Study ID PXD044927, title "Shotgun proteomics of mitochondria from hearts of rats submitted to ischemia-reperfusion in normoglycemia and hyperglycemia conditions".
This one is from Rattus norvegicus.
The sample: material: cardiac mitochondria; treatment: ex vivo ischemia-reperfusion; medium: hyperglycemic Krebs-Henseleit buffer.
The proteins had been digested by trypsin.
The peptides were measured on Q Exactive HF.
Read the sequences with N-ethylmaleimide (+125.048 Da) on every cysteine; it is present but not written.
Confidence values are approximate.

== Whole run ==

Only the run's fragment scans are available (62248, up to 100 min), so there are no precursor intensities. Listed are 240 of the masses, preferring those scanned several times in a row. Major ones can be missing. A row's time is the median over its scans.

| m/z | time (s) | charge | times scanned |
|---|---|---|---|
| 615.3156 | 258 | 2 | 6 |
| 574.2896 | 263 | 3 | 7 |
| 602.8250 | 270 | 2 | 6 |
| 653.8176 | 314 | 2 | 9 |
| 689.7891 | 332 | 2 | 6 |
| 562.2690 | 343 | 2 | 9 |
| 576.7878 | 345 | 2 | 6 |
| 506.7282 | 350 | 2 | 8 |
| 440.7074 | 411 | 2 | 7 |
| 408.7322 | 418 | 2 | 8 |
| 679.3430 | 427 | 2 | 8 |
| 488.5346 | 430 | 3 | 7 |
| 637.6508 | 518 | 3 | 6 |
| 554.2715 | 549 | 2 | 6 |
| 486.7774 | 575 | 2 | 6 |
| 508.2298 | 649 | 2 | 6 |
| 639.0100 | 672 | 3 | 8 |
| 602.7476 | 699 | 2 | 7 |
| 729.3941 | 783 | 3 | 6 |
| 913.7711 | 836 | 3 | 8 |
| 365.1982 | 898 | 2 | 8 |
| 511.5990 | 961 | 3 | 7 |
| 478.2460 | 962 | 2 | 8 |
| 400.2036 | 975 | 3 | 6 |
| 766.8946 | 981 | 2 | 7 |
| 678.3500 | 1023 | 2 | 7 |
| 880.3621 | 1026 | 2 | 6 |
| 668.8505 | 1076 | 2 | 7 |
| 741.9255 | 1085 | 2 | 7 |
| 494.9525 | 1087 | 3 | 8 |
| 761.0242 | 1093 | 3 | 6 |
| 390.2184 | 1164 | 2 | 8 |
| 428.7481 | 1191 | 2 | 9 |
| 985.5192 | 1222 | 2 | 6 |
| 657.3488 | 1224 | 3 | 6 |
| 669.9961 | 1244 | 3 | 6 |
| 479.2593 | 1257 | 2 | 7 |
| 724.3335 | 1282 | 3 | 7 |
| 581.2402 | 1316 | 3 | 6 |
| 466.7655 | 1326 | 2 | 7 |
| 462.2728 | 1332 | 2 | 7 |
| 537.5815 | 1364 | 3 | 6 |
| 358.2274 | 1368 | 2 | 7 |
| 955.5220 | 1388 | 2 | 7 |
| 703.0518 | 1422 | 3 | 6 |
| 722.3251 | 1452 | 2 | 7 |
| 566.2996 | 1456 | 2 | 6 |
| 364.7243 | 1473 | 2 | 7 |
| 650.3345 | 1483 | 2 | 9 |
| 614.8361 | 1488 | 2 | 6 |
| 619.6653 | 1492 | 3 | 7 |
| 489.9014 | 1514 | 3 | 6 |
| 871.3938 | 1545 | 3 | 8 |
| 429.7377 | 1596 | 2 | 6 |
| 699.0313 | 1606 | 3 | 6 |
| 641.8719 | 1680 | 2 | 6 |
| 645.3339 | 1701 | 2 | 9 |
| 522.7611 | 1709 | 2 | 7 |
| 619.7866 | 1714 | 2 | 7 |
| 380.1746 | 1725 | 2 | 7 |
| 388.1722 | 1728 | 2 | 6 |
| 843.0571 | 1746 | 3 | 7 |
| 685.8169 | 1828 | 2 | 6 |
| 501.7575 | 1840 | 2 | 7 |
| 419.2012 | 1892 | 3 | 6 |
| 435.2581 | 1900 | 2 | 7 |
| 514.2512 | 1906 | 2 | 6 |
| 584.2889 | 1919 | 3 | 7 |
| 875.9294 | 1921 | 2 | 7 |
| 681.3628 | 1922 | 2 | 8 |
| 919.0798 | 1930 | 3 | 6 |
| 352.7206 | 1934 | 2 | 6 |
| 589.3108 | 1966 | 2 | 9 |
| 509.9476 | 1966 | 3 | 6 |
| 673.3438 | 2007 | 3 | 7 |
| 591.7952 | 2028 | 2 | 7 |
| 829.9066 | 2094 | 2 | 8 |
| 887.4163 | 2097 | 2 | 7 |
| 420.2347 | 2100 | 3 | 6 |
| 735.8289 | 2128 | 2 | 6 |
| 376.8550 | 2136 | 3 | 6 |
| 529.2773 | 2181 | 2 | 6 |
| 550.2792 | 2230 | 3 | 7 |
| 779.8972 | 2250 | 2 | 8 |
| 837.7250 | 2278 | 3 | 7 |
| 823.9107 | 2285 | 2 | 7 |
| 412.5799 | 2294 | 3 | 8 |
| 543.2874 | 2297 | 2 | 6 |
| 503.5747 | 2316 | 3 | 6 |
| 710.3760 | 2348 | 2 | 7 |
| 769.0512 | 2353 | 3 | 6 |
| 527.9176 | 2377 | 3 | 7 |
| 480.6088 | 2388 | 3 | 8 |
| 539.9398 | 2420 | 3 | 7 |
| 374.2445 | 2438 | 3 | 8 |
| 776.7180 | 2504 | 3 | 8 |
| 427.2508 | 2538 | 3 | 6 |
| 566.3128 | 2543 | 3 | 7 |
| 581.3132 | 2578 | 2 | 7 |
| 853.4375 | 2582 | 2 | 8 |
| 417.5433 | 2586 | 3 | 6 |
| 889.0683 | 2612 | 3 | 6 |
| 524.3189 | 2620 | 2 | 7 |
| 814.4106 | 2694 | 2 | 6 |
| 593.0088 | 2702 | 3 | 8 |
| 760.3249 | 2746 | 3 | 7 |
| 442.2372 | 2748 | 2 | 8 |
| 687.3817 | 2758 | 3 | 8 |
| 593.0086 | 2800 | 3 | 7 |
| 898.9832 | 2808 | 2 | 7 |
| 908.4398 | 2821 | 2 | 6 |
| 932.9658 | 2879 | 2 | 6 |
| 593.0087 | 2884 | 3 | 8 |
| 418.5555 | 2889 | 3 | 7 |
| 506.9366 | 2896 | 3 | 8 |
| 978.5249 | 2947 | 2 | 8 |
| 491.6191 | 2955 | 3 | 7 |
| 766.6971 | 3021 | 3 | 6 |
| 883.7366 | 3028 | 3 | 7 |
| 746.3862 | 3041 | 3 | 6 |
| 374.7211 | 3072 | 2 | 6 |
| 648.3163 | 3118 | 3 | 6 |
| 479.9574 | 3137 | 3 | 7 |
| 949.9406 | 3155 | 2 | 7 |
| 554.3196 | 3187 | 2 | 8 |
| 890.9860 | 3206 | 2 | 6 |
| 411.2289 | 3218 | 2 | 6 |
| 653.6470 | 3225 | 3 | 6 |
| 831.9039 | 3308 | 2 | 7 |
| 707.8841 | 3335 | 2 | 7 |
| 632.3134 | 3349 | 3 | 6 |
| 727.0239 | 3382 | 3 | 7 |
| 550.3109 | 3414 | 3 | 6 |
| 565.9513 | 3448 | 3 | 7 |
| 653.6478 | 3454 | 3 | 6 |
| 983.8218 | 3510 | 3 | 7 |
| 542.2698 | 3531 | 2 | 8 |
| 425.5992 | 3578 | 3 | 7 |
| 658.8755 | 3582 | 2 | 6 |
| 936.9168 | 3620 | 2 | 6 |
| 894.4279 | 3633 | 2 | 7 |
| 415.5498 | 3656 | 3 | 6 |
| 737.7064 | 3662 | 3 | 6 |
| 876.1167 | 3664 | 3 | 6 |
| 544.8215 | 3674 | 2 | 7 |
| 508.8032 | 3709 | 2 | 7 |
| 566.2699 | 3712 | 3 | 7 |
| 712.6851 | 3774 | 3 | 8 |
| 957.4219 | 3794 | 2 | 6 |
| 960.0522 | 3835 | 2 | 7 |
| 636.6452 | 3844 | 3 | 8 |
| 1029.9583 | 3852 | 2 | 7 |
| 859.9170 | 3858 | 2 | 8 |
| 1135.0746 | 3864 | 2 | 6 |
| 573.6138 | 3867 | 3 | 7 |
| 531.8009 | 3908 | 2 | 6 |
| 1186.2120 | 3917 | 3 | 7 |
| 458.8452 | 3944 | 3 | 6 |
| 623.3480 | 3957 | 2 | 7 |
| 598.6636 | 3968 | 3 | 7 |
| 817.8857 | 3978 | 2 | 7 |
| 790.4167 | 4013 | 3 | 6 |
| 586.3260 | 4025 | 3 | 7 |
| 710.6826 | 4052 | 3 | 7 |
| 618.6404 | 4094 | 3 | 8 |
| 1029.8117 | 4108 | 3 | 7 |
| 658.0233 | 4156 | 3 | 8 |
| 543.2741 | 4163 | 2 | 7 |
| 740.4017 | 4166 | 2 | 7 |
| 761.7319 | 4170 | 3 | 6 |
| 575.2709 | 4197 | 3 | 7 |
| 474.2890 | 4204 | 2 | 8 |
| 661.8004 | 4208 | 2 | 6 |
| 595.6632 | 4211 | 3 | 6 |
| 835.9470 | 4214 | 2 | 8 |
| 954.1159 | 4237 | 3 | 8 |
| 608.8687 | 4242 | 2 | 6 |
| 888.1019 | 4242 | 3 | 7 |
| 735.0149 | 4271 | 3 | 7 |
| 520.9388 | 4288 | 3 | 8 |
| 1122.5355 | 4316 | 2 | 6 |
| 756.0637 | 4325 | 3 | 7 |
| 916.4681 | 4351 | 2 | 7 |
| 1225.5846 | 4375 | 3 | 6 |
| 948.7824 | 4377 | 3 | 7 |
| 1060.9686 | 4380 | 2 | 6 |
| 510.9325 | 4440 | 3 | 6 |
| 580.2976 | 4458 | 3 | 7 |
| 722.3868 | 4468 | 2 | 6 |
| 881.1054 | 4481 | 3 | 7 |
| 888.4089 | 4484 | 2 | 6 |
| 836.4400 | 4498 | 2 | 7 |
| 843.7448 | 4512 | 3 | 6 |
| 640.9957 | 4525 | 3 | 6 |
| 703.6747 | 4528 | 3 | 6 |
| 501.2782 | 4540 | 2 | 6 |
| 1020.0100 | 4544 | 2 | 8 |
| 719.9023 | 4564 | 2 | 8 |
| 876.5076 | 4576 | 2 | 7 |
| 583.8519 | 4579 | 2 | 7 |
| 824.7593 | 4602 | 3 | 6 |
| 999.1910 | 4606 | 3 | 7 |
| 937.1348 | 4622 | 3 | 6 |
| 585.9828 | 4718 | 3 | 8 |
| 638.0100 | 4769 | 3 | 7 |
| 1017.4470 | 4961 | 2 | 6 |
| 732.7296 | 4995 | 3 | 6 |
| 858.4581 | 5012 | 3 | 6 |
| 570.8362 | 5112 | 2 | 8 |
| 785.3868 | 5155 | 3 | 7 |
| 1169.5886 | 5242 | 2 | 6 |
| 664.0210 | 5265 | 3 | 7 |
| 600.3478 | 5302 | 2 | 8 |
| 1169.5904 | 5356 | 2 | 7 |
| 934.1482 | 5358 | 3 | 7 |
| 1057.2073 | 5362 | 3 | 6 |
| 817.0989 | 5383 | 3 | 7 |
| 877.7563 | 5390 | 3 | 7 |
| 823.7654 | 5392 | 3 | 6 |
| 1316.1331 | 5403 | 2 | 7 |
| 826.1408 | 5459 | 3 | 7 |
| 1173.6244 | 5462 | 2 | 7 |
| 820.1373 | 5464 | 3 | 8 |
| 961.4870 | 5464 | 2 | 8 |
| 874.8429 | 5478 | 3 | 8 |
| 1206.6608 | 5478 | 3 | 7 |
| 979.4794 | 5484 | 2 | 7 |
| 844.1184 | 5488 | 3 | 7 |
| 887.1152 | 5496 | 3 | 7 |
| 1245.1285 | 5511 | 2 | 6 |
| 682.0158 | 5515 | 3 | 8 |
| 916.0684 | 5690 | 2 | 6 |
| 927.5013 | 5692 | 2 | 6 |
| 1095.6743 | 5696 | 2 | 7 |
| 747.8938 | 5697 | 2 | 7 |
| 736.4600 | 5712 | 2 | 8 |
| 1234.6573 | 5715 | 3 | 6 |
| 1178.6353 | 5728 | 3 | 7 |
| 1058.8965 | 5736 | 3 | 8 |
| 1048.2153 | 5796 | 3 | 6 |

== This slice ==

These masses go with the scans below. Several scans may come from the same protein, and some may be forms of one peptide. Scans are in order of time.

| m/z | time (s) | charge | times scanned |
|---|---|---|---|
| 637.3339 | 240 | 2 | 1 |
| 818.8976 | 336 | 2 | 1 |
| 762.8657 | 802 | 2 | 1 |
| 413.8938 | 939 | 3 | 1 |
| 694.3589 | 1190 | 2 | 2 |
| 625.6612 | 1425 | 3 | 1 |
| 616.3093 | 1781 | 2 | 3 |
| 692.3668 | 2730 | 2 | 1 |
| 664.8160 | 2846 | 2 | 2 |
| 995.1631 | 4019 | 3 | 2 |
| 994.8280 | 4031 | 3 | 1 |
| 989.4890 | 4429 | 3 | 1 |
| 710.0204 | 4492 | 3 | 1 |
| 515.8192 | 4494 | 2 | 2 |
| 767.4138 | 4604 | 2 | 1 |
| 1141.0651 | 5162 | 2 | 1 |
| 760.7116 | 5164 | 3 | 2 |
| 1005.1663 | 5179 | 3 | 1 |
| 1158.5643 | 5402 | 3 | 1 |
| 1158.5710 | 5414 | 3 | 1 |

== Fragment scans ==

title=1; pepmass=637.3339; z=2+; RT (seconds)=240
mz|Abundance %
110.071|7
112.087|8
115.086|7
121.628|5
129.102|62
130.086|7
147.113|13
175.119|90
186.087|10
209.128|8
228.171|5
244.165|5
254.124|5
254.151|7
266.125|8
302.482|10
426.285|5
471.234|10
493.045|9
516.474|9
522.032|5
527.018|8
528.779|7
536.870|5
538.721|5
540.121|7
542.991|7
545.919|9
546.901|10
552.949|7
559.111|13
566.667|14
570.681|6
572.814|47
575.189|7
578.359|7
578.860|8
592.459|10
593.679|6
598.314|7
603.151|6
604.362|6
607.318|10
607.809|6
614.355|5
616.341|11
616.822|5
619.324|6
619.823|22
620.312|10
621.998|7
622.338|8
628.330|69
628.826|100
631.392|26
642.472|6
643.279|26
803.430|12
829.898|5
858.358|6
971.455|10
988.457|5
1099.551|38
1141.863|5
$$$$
Peak labels: 175.12 = y1+ +R, 631.39 = y6+, 803.43 = y8+ +GD, 572.81 = y12++, 471.23 = b5+, 643.28 = b7+ +GD, 971.46 = b11+, 1099.55 = b12+ +K, 528.78 = y11-NH3++, 628.33 = parent-H2O++, 628.83 = parent-NH3++, 186.09 = internal-AGG, 112.09 = R-NH3 immonium
Best hit: EAGGRGDASGLKR
Match probability: 0.98
Protein: Mitochondrial import receptor subunit TOM70 (Tomm70, Q75Q39)

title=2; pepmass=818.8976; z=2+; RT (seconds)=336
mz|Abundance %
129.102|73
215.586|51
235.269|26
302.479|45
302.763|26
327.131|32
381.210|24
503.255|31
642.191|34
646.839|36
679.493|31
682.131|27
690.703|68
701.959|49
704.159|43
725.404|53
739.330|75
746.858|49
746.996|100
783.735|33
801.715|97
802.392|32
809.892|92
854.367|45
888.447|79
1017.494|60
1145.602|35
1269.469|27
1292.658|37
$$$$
Peak labels: 503.26 = y4+, 888.45 = y7+ +KQE, 1017.49 = y8+ +E, 1145.60 = y9+ +K, 1292.66 = y10+ +F, 646.84 = y10++, 327.13 = b3-H2O+, 809.89 = parent-H2O++
Best hit: ESQFKEKQEEQAR
Match probability: 0.90
Protein: Laminin subunit beta-1 (Lamb1, A0A8I5ZQ25)

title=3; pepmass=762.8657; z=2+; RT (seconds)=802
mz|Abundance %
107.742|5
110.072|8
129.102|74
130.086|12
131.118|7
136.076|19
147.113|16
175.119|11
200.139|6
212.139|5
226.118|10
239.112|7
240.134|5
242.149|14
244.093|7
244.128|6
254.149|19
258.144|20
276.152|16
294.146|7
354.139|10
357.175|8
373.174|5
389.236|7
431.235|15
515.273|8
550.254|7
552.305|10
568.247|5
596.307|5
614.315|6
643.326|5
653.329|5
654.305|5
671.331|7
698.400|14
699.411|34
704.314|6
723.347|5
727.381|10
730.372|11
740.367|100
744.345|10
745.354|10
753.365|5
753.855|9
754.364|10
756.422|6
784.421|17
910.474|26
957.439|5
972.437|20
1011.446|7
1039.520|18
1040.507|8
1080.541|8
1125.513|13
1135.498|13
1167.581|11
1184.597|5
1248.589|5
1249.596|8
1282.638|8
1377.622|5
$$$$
Peak labels: 147.11 = y1+ +K, 276.15 = y2+ +E, 389.24 = y3+ +I, 552.31 = y4+ +Y, 1011.45 = y9+, 1125.51 = y10+ +N, 200.14 = b2+ +KA, 972.44 = b10+, 1135.50 = b11+ +Y, 568.25 = b11++, 1248.59 = b12+ +I, 1377.62 = b13+ +E, 129.10 = y1-H2O+, 130.09 = y1-NH3+, 258.14 = y2-H2O+, 254.15 = b3-NH3+, 753.37 = parent-H2O++, 753.86 = parent-NH3++, 136.08 = Y immonium, 1249.60 = b12+ iso1
Best hit: KAAQNSGEADYIEK via the M+1 peak
Match probability: 0.90
Protein: Laminin subunit beta-1 (Lamb1, A0A8I5ZQ25)

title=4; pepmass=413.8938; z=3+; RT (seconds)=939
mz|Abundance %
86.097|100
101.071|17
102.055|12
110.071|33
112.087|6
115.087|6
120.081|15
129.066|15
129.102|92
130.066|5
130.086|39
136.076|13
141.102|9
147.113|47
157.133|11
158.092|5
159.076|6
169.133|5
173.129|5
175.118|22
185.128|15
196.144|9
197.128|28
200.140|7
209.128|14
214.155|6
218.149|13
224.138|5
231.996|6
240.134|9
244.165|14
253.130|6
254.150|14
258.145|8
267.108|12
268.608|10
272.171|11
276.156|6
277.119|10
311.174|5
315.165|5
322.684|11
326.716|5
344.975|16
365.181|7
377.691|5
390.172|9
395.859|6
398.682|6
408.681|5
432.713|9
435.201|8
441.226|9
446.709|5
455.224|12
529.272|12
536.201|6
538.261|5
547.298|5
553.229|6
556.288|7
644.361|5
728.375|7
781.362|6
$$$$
Peak labels: -
Best hit: none found

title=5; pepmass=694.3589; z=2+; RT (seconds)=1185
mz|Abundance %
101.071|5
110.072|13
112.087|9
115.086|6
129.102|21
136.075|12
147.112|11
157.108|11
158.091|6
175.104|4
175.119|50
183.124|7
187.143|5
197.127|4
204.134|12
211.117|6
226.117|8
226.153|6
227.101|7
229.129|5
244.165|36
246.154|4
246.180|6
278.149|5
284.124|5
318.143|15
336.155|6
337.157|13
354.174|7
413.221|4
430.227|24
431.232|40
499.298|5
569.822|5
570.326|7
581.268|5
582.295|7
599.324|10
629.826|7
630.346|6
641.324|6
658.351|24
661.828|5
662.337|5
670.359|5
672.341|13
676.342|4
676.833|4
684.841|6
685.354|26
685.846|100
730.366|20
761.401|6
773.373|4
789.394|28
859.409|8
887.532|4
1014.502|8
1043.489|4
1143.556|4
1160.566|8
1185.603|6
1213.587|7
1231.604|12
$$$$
Peak labels: 175.12 = y1+ +R, 246.15 = y2+ +A, 599.32 = y5+ +PQQ, 730.37 = y6+ +M, 859.41 = y7+ +E, 1160.57 = y10+ +STI, 1231.60 = y11+ +A, 658.35 = b6+, 789.39 = b7+ +M, 1014.50 = b9+ +PQ, 1213.59 = b11+ +QA, 157.11 = y1-H2O+, 158.09 = y1-NH3+, 229.13 = y2-NH3+, 582.30 = y5-NH3+, 1143.56 = y10-NH3+, 211.12 = b2-NH3+, 641.32 = b6-NH3+, 761.40 = a7+, 1185.60 = a11+, 685.35 = parent-H2O++, 685.85 = parent-NH3++, 226.12 = internal-PQ, 354.17 = internal-PQQ, 101.07 = Q immonium, 112.09 = R-NH3 immonium
Best hit: RASTIEMPQQAR
Match probability: 0.99
Protein: Phospholamban (Pln, P61016)

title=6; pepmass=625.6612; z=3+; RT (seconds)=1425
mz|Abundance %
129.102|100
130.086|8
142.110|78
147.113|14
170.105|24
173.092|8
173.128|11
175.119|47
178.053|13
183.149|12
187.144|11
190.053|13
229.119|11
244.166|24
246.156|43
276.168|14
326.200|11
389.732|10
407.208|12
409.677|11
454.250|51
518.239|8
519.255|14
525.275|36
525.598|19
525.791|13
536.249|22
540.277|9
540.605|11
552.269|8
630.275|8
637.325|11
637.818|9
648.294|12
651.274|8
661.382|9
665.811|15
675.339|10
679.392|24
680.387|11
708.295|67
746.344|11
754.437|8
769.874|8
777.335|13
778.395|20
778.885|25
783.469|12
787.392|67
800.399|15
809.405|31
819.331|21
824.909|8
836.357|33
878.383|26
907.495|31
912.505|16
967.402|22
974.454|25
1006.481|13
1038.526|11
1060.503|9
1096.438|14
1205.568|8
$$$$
Peak labels: 175.12 = y1+ +R, 246.16 = y2+ +A, 519.26 = y5+ +SAD, 648.29 = y6+ +E, 777.34 = y7+ +E, 878.38 = y8+ +T, 1006.48 = y9+ +K, 1205.57 = y11+ +AQ, 170.11 = b3-H2O++
Best hit: KVESLIAQKTEESADAR
Match probability: 0.90
Protein: Laminin subunit beta-1 (Lamb1, A0A8I5ZQ25)

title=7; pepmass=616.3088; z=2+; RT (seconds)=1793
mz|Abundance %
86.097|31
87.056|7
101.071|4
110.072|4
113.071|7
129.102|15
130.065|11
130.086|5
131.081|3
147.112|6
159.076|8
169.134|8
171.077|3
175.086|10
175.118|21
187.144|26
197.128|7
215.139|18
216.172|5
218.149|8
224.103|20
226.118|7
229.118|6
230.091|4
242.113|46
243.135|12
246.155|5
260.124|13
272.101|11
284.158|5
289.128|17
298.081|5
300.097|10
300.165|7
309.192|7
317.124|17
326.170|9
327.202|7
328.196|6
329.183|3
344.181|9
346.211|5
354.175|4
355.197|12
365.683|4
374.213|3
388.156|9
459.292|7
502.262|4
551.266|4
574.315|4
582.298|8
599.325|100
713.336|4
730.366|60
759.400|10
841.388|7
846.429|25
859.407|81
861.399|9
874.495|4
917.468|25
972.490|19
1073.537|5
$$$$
Against scan 5, this peptide measures about 156.10 Da lighter. Recurring here: that scan's y1+, y2+, y5+, y6+ and y7+.
Peak labels: 175.12 = y1+ +R, 246.16 = y2+ +A, 374.21 = y3+ +Q, 599.33 = y5+ +PQ, 300.17 = y5++, 730.37 = y6+ +M, 365.68 = y6++, 859.41 = y7+ +E, 972.49 = y8+ +I, 1073.54 = y9+ +T, 159.08 = b2+ +AS, 260.12 = b3+ +T, 582.30 = y5-NH3+, 713.34 = y6-NH3+, 242.11 = b3-H2O+, 355.20 = b4-H2O+, 131.08 = a2+, 187.14 = internal-TI-CO, 197.13 = internal-TI-H2O, 215.14 = internal-TI, 226.12 = internal-PQ, 243.14 = internal-IE, 326.17 = internal-TIE-H2O, 344.18 = internal-TIE, 354.18 = internal-PQQ, 86.10 = L/I immonium, 101.07 = Q immonium
Best hit: ASTIEMPQQAR
Match probability: 0.99
Protein: Phospholamban (Pln, P61016)

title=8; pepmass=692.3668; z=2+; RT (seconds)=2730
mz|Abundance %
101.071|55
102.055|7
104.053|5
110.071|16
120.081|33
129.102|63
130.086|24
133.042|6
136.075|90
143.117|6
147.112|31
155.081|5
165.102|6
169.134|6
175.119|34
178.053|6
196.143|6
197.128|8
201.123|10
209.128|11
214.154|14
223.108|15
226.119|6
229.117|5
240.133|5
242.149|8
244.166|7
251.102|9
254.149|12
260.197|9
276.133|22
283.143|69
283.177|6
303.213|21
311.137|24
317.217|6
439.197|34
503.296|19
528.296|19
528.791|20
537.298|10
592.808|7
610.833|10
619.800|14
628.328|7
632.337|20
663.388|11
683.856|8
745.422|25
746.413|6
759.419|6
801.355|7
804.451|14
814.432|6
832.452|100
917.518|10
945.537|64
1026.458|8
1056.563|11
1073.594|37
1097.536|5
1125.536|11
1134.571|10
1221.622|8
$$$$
Peak labels: 175.12 = y1+ +R, 303.21 = y2+ +K, 503.30 = y4+ +AE, 632.34 = y5+ +E, 745.42 = y6+ +L, 832.45 = y7+ +S, 945.54 = y8+ +I, 1073.59 = y9+ +Q, 537.30 = y9++, 610.83 = y10++ +F, 311.14 = b2+ +YF, 439.20 = b3+ +Q, 814.43 = y7-H2O+, 1056.56 = y9-NH3+, 528.30 = y9-H2O++, 528.79 = y9-NH3++, 283.14 = a2+, 683.86 = parent-NH3++, 201.12 = internal-IS, 214.15 = internal-QI-CO, 242.15 = internal-QI, 276.13 = internal-FQ, 101.07 = Q immonium, 102.06 = E immonium, 120.08 = F immonium, 136.08 = Y immonium
Best hit: YFQISLEAEKR
Match probability: 0.99
Protein: Laminin subunit beta-1 (Lamb1, A0A8I5ZQ25)

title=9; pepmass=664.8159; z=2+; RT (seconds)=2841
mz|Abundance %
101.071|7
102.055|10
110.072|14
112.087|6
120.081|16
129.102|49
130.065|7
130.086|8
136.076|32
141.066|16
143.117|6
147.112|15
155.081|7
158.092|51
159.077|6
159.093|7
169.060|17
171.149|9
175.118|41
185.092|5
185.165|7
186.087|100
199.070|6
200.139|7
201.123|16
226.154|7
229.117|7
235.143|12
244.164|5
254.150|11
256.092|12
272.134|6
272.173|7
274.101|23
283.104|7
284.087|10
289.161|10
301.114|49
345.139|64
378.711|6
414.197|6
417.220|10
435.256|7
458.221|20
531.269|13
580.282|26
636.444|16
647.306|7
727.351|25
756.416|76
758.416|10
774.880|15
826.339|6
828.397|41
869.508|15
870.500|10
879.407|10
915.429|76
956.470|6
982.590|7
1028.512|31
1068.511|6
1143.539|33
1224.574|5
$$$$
Peak labels: 175.12 = y1+ +R, 289.16 = y2+ +N, 417.22 = y3+ +Q, 580.28 = y4+ +Y, 727.35 = y5+ +F, 828.40 = y6+ +T, 915.43 = y7+ +S, 458.22 = y7++, 1028.51 = y8+ +L, 1143.54 = y9+ +D, 186.09 = b2+ +NA, 301.11 = b3+ +D, 414.20 = b4+ +L, 272.13 = y2-NH3+, 169.06 = b2-NH3+, 283.10 = b3-H2O+, 284.09 = b3-NH3+, 158.09 = a2+, 201.12 = internal-LS, 229.12 = internal-DL, 101.07 = Q immonium, 112.09 = R-NH3 immonium, 120.08 = F immonium, 136.08 = Y immonium, 159.09 = a2+ iso1
Best hit: NADLSTFYQNR
Match probability: 0.99
Protein: Mitochondrial import receptor subunit TOM70 (Tomm70, Q75Q39)

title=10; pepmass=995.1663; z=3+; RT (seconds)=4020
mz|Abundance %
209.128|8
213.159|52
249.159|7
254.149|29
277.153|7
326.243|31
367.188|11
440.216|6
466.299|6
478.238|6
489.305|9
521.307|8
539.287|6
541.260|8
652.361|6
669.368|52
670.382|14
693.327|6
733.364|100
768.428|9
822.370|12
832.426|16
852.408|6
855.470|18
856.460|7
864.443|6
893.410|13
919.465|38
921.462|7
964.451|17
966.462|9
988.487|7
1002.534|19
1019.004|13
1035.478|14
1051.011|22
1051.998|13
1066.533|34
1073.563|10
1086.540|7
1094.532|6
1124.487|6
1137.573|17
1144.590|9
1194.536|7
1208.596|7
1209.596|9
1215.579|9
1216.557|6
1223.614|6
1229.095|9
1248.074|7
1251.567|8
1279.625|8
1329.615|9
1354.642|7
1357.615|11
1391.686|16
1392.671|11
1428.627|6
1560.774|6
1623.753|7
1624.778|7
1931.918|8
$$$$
Peak labels: 733.36 = y6+, 367.19 = y6++, 832.43 = y7+ +V, 919.47 = y8+ +S, 1066.53 = y9+ +F, 1137.57 = y10+ +A, 1208.60 = y11+ +A, 1279.63 = y12+ +A, 1623.75 = y15+ +SQE, 1051.01 = y20++, 213.16 = b2+ +VI, 326.24 = b3+ +L, 489.31 = b4+ +Y, 652.36 = b5+ +Y, 852.41 = b15++, 1223.61 = b23++, 669.37 = y6-CH4SO+, 855.47 = y8-CH4SO+, 1002.53 = y9-CH4SO+, 1073.56 = y10-CH4SO+, 1391.69 = y13-NH3+, 921.46 = y17-H2O++, 1019.00 = y20-CH4SO++, 864.44 = b7-H2O+, 249.16 = internal-LY-CO, 277.15 = internal-LY, 440.22 = internal-LYY, 478.24 = internal-PGSHV, 541.26 = internal-LYYT, 1209.60 = y11+ iso1
Best hit: VILYYTEPGSHVSQEAAAFSVPVM[Oxidation]TNR via the M+1 peak
Match probability: 0.98
Protein: Collagen alpha-1(XV) chain (Col15a1, A6IJD5)

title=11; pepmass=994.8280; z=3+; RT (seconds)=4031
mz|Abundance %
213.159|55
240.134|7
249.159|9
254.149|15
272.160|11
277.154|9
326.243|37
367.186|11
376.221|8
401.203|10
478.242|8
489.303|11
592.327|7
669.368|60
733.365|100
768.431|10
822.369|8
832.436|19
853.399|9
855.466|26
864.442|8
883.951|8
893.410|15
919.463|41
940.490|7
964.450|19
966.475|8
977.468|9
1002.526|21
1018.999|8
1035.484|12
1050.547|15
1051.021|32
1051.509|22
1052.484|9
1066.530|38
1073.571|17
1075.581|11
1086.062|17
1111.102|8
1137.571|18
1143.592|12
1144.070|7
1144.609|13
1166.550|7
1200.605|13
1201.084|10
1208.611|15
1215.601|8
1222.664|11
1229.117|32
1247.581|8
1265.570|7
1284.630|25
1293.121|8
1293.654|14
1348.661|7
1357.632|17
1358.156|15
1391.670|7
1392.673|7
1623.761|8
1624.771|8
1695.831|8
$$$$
Peak labels: 733.37 = y6+, 367.19 = y6++, 832.44 = y7+ +V, 919.46 = y8+ +S, 1066.53 = y9+ +F, 1137.57 = y10+ +A, 1208.61 = y11+ +A, 1623.76 = y15+, 1051.02 = y20++, 1247.58 = y23++ +YTE, 213.16 = b2+ +VI, 326.24 = b3+ +L, 489.30 = b4+ +Y, 669.37 = y6-CH4SO+, 768.43 = y7-CH4SO+, 855.47 = y8-CH4SO+, 1073.57 = y10-CH4SO+, 1144.61 = y11-CH4SO+, 1391.67 = y13-NH3+, 853.40 = y16-NH3++, 864.44 = b7-H2O+, 478.24 = internal-PGSHV, 1392.67 = y13-NH3+ iso1, 1624.77 = y15+ iso1
Best hit: VILYYTEPGSHVSQEAAAFSVPVM[Oxidation]TNR
Match probability: 0.90
Protein: Collagen alpha-1(XV) chain (Col15a1, A6IJD5)

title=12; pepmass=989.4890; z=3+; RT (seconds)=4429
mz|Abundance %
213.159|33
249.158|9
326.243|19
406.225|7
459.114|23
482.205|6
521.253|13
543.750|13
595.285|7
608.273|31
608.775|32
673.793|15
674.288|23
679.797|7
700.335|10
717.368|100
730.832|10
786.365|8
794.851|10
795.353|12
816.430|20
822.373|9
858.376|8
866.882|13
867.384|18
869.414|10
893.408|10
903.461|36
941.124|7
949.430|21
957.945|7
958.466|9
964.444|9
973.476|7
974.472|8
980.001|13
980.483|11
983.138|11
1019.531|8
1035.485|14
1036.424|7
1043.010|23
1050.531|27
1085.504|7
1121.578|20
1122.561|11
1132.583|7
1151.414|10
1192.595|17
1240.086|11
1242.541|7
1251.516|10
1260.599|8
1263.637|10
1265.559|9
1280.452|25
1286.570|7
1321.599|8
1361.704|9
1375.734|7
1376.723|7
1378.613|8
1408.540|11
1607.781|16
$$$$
Against scan 11, this peptide measures about 16.02 Da lighter. Shared peaks include scan 11's b2+ and b3+. Moved by the same mass: that scan's y7+ to 816.43, y8+ to 903.46, y9+ to 1050.53, y10+ to 1121.58, y11+ to 1192.60.
Peak labels: 521.25 = y4+, 717.37 = y6+ +PV, 816.43 = y7+ +V, 903.46 = y8+ +S, 1050.53 = y9+ +F, 1121.58 = y10+ +A, 1192.60 = y11+ +A, 1263.64 = y12+ +A, 1607.78 = y15+ +SQE, 1043.01 = y20++, 213.16 = b2+ +VI, 326.24 = b3+ +L, 700.34 = y6-NH3+
Best hit: VILYYTEPGSHVSQEAAAFSVPVMTNR
Match probability: 0.90
Protein: Collagen alpha-1(XV) chain (Col15a1, A6IJD5)

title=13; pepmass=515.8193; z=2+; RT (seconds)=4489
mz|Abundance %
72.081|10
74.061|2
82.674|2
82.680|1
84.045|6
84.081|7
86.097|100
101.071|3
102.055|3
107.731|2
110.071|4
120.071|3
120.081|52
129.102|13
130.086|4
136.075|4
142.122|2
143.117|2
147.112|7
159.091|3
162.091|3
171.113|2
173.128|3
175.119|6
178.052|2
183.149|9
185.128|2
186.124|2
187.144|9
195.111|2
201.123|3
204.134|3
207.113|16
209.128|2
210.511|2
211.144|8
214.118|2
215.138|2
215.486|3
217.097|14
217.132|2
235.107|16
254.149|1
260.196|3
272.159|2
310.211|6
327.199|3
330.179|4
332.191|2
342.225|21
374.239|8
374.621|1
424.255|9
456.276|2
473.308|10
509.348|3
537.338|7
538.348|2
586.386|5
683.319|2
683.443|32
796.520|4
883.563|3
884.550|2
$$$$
Peak labels: 147.11 = y1+ +K, 260.20 = y2+ +L, 374.24 = y3+ +N, 473.31 = y4+ +V, 586.39 = y5+ +I, 683.44 = y6+ +P, 342.23 = y6++, 796.52 = y7+ +L, 883.56 = y8+ +S, 235.11 = b2+ +FS, 129.10 = y1-H2O+, 130.09 = y1-NH3+, 456.28 = y4-NH3+, 217.10 = b2-H2O+, 330.18 = b3-H2O+, 207.11 = a2+, 173.13 = internal-SL-CO, 183.15 = internal-LP-CO, 186.12 = internal-VN-CO, 201.12 = internal-SL, 211.14 = internal-LP, 214.12 = internal-VN, 310.21 = internal-PIV, 327.20 = internal-IVN, 424.26 = internal-PIVN, 537.34 = internal-PIVNL, 72.08 = V immonium, 84.08 = K-NH3 immonium, 86.10 = L/I immonium, 120.08 = F immonium
Best hit: FSLPIVNLK
Match probability: 0.99
Protein: Collagen alpha-1(XV) chain (Col15a1, A6IJD5)

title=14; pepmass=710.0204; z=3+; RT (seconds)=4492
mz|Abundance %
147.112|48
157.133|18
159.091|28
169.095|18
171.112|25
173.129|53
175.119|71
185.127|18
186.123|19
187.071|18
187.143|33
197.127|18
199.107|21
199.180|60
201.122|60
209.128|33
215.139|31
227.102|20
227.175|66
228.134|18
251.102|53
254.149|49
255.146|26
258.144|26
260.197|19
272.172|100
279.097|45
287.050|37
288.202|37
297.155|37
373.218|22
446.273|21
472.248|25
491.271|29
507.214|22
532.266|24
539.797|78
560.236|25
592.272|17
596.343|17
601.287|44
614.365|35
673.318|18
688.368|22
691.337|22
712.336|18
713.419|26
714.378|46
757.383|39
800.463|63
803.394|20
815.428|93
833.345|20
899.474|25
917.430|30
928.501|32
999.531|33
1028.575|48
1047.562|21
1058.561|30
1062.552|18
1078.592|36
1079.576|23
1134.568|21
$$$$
Peak labels: -
Best hit: no confident match

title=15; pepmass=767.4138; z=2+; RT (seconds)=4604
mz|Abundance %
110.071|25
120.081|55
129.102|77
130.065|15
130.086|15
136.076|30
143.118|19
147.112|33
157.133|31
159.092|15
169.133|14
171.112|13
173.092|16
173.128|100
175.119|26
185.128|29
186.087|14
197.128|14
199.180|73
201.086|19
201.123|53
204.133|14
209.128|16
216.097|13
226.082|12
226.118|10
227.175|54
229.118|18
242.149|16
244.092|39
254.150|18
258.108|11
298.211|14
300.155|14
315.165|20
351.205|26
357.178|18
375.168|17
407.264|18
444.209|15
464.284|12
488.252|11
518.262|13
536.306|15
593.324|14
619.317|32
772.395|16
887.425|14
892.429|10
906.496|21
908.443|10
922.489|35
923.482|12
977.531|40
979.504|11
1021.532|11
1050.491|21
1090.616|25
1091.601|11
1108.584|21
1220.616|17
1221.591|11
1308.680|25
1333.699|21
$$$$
Peak labels: 147.11 = y1+ +K, 407.26 = y3+ +FI, 536.31 = y4+ +E, 906.50 = y7+ +EQL, 977.53 = y8+ +A, 1090.62 = y9+ +L, 1333.70 = y11+ +NE, 201.12 = b2+ +TV, 315.17 = b3+ +N, 444.21 = b4+ +E, 129.10 = y1-H2O+, 130.09 = y1-NH3+, 173.13 = a2+, 357.18 = internal-NEL, 518.26 = internal-QLEF, 120.08 = F immonium
Best hit: TVNELAEQLEFIK
Match probability: 0.99
Protein: Laminin subunit beta-1 (Lamb1, A0A8I5ZQ25)

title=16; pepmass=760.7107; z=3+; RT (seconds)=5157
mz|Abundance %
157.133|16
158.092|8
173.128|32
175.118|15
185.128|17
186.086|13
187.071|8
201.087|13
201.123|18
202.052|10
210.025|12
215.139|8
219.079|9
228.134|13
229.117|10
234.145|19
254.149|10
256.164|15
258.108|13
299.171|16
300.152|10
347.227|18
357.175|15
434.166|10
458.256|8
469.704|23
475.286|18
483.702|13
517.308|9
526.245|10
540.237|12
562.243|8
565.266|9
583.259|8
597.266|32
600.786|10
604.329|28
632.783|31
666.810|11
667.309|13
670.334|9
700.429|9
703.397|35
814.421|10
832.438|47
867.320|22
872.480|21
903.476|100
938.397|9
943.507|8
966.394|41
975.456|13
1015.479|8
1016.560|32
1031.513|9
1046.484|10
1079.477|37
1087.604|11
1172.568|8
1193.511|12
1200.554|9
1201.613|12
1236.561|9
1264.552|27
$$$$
Peak labels: 234.15 = y2+ +SK, 347.23 = y3+ +L, 475.29 = y4+ +Q, 604.33 = y5+ +E, 703.40 = y6+ +V, 832.44 = y7+ +E, 903.48 = y8+ +A, 1016.56 = y9+ +L, 1087.60 = y10+ +A, 1031.51 = y18++, 219.08 = b2+ +AM[Oxidation], 867.32 = b7+, 434.17 = b7++, 966.39 = b8+ +V, 483.70 = b8++, 1079.48 = b9+ +L, 540.24 = b9++, 1193.51 = b10+ +N, 597.27 = b10++, 1264.55 = b11+ +A, 632.78 = b11++, 458.26 = y4-NH3+, 814.42 = y7-H2O+, 1200.55 = b11-CH4SO+, 1015.48 = b18-NH3++, 938.40 = a8+, 1236.56 = a11+, 157.13 = internal-AL-CO, 158.09 = internal-NA-CO, 173.13 = internal-LS-CO, 185.13 = internal-AL, 186.09 = internal-NA, 201.09 = internal-AE, 201.12 = internal-LS, 228.13 = internal-LN, 229.12 = internal-EV, 256.16 = internal-ALA, 258.11 = internal-EQ, 299.17 = internal-LNA, 300.15 = internal-AEV, 357.18 = internal-VEQ
Best hit: AM[Oxidation]DFDRDVLNALAEVEQLSK
Match probability: 0.99
Protein: Laminin subunit beta-1 (Lamb1, A0A8I5ZQ25)

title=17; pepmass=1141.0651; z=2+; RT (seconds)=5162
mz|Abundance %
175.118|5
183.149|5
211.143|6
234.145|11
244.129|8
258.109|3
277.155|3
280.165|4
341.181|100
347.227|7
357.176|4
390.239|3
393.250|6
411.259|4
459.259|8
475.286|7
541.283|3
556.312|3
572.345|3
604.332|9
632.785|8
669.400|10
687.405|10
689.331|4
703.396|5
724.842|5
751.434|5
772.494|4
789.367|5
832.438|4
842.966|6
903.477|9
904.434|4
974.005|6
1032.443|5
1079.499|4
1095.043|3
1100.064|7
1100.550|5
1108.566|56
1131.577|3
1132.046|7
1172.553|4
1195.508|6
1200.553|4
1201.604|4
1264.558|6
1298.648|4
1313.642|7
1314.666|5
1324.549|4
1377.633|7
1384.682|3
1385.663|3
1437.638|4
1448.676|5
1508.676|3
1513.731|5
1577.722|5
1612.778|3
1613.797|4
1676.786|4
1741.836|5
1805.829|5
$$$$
Peak labels: 234.15 = y2+ +SK, 347.23 = y3+ +L, 475.29 = y4+ +Q, 604.33 = y5+ +E, 703.40 = y6+ +V, 832.44 = y7+ +E, 903.48 = y8+ +A, 842.97 = y15++, 974.01 = y17++ +FD, 1264.56 = b11+, 632.79 = b11++, 1377.63 = b12+ +L, 689.33 = b12++, 1448.68 = b13+ +A, 724.84 = b13++, 1577.72 = b14+ +E, 789.37 = b14++, 1676.79 = b15+ +V, 1805.83 = b16+ +E, 1200.55 = b11-CH4SO+, 1313.64 = b12-CH4SO+, 1384.68 = b13-CH4SO+, 1513.73 = b14-CH4SO+, 1741.84 = b16-CH4SO+, 1108.57 = parent-CH4SO++, 1132.05 = parent-NH3++, 357.18 = internal-VEQ
Best hit: AM[Oxidation]DFDRDVLNALAEVEQLSK via the M+1 peak
Match probability: 0.99
Protein: Laminin subunit beta-1 (Lamb1, A0A8I5ZQ25)

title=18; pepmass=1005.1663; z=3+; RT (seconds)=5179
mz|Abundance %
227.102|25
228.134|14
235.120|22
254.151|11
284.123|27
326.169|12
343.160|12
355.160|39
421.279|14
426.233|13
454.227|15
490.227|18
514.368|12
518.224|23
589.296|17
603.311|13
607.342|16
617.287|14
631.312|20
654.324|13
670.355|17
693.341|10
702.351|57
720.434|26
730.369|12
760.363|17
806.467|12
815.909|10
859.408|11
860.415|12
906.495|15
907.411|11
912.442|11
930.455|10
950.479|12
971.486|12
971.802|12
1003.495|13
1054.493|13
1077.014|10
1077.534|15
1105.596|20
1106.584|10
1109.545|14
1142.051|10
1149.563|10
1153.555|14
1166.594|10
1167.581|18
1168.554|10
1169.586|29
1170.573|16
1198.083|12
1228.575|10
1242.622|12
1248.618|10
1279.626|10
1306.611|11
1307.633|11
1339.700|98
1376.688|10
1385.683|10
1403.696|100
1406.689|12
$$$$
Peak labels: 514.37 = y4+, 806.47 = y6+ +YE, 1169.59 = y9+ +SM[Oxidation]E, 1306.61 = y10+ +H, 1403.70 = y11+ +P, 702.35 = y11++, 815.91 = y13++ +NI, 1003.50 = y16++ +FID, 1077.01 = y17++ +F, 1198.08 = y19++ +LE, 1279.63 = y20++ +Y, 326.17 = b3+ +VPE, 454.23 = b5+ +GA, 617.29 = b6+ +Y, 730.37 = b7+ +L, 859.41 = b8+ +E, 1153.56 = b10+ +FF, 1385.68 = y11-H2O+, 693.34 = y11-H2O++, 1248.62 = b11-H2O+, 426.23 = a5+, 589.30 = a6+, 284.12 = internal-PEG, 343.16 = internal-IDN, 355.16 = internal-PEGA, 490.23 = internal-FIDN, 518.22 = internal-PEGAY, 860.42 = b8+ iso1
Best hit: VPEGAYLEFFIDNIPHSM[Oxidation]EYEILIR via the M+2 peak
Match probability: 0.95
Protein: Laminin subunit beta-1 (Lamb1, A0A8I5ZQ25)

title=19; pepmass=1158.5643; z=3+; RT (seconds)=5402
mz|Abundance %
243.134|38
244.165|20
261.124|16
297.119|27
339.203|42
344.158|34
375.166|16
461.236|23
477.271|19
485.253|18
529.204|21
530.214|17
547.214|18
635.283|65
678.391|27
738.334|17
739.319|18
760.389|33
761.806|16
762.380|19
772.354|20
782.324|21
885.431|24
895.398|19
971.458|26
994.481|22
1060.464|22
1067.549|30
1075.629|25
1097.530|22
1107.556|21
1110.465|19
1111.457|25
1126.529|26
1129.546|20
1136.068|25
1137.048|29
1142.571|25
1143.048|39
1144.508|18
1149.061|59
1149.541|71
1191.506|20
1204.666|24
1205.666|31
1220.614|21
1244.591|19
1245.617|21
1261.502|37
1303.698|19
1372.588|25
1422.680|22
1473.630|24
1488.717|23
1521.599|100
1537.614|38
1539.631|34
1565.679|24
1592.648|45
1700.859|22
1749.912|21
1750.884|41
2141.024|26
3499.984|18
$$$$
Peak labels: 375.17 = y2+ +CK, 635.28 = y4+ +PY, 782.32 = y5+ +M[Oxidation], 895.40 = y6+ +L, 994.48 = y7+ +V, 1107.56 = y8+ +L, 1422.68 = y11+ +IDS, 243.13 = b2+ +LE, 1245.62 = y10-CH4SO+, 1097.53 = y18-H2O++, 1129.55 = b11-H2O+, 1244.59 = b12-H2O+
Best hit: LELPQYTASGSDVESPYTLIDSLVLM[Oxidation]PYCK
Match probability: 0.90
Protein: Laminin subunit beta-1 (Lamb1, A0A8I5ZQ25)

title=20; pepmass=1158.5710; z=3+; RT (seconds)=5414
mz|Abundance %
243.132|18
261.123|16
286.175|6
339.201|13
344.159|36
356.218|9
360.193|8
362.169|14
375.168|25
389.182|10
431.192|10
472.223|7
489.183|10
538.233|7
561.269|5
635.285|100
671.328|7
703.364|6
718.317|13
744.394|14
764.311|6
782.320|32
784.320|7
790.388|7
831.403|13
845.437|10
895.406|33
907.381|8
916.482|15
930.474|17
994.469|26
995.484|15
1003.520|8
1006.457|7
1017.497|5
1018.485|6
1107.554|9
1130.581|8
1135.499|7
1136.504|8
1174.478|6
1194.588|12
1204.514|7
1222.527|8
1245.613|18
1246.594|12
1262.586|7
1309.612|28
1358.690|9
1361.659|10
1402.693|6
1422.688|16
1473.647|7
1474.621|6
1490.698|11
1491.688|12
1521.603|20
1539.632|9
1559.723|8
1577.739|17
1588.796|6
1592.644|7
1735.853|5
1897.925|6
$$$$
Same precursor as scan 19 and at about the same time. Recurring here: that scan's b2+, y2+, y4+, y5+, y6+, y7+, y8+ and y11+.
Peak labels: 375.17 = y2+ +CK, 538.23 = y3+ +Y, 635.29 = y4+ +P, 782.32 = y5+ +M[Oxidation], 895.41 = y6+ +L, 994.47 = y7+ +V, 1107.55 = y8+ +L, 1194.59 = y9+ +S, 1309.61 = y10+ +D, 1422.69 = y11+ +I, 1559.72 = y27++, 243.13 = b2+ +LE, 356.22 = b3+ +L, 744.39 = b6+ +PQY, 845.44 = b7+ +T, 916.48 = b8+ +A, 1003.52 = b9+ +S, 1262.59 = b12+ +GSD, 1361.66 = b13+ +V, 1490.70 = b14+ +E, 1577.74 = b15+ +S, 718.32 = y5-CH4SO+, 831.40 = y6-CH4SO+, 930.47 = y7-CH4SO+, 1245.61 = y10-CH4SO+, 261.12 = internal-PY, 339.20 = internal-LPQ, 344.16 = internal-PYT-H2O, 360.19 = internal-VLM[Oxidation], 362.17 = internal-PYT, 389.18 = internal-PQY, 489.18 = internal-PYC, 561.27 = internal-PQYTA, 703.36 = internal-PYTLID
Best hit: LELPQYTASGSDVESPYTLIDSLVLM[Oxidation]PYCK
Match probability: 0.90
Protein: Laminin subunit beta-1 (Lamb1, A0A8I5ZQ25)

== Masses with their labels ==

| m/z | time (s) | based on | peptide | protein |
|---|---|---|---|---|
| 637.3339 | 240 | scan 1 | EAGGRGDASGLKR | Tomm70 |
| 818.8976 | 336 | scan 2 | ESQFKEKQEEQAR | Lamb1 |
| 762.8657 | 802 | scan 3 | KAAQNSGEADYIEK via the M+1 peak | Lamb1 |
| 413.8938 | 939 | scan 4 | unknown | - |
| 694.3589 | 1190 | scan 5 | RASTIEMPQQAR | Pln |
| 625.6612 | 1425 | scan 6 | KVESLIAQKTEESADAR | Lamb1 |
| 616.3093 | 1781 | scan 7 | ASTIEMPQQAR | Pln |
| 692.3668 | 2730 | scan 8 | YFQISLEAEKR | Lamb1 |
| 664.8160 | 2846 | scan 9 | NADLSTFYQNR | Tomm70 |
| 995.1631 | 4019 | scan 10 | VILYYTEPGSHVSQEAAAFSVPVM[Oxidation]TNR via the M+1 peak | Col15a1 |
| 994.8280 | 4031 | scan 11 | VILYYTEPGSHVSQEAAAFSVPVM[Oxidation]TNR | Col15a1 |
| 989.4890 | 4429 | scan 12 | VILYYTEPGSHVSQEAAAFSVPVMTNR | Col15a1 |
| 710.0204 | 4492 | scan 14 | unknown | - |
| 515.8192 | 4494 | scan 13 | FSLPIVNLK | Col15a1 |
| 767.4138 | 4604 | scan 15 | TVNELAEQLEFIK | Lamb1 |
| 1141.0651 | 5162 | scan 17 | AM[Oxidation]DFDRDVLNALAEVEQLSK via the M+1 peak | Lamb1 |
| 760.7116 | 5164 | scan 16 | AM[Oxidation]DFDRDVLNALAEVEQLSK | Lamb1 |
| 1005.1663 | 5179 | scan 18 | VPEGAYLEFFIDNIPHSM[Oxidation]EYEILIR via the M+2 peak | Lamb1 |
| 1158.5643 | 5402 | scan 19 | LELPQYTASGSDVESPYTLIDSLVLM[Oxidation]PYCK | Lamb1 |
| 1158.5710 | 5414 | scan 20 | LELPQYTASGSDVESPYTLIDSLVLM[Oxidation]PYCK | Lamb1 |

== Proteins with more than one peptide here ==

- Scans 1 and 9: 2 peptides of Mitochondrial import receptor subunit TOM70 (Tomm70, Q75Q39). These scans cover residues 70-82 and 151-161 of its 610 residues.
- Scans 2, 3, 6, 8, 15, 16, 17, 18, 19 and 20: 8 peptides of Laminin subunit beta-1 (Lamb1, A0A8I5ZQ25). These scans cover residues 639-663, 730-759, 1346-1358, 1372-1382, 1412-1424, 1492-1511, 1709-1722 and 1748-1764 of its 1834 residues.
- Scans 5 and 7: 2 peptides of Phospholamban (Pln, P61016). These scans cover residues 14-25 of its 52 residues.
- Scans 10, 11, 12 and 13: 2 peptides of Collagen alpha-1(XV) chain (Col15a1, A6IJD5). These scans cover residues 134-160 and 1270-1278 of its 1387 residues.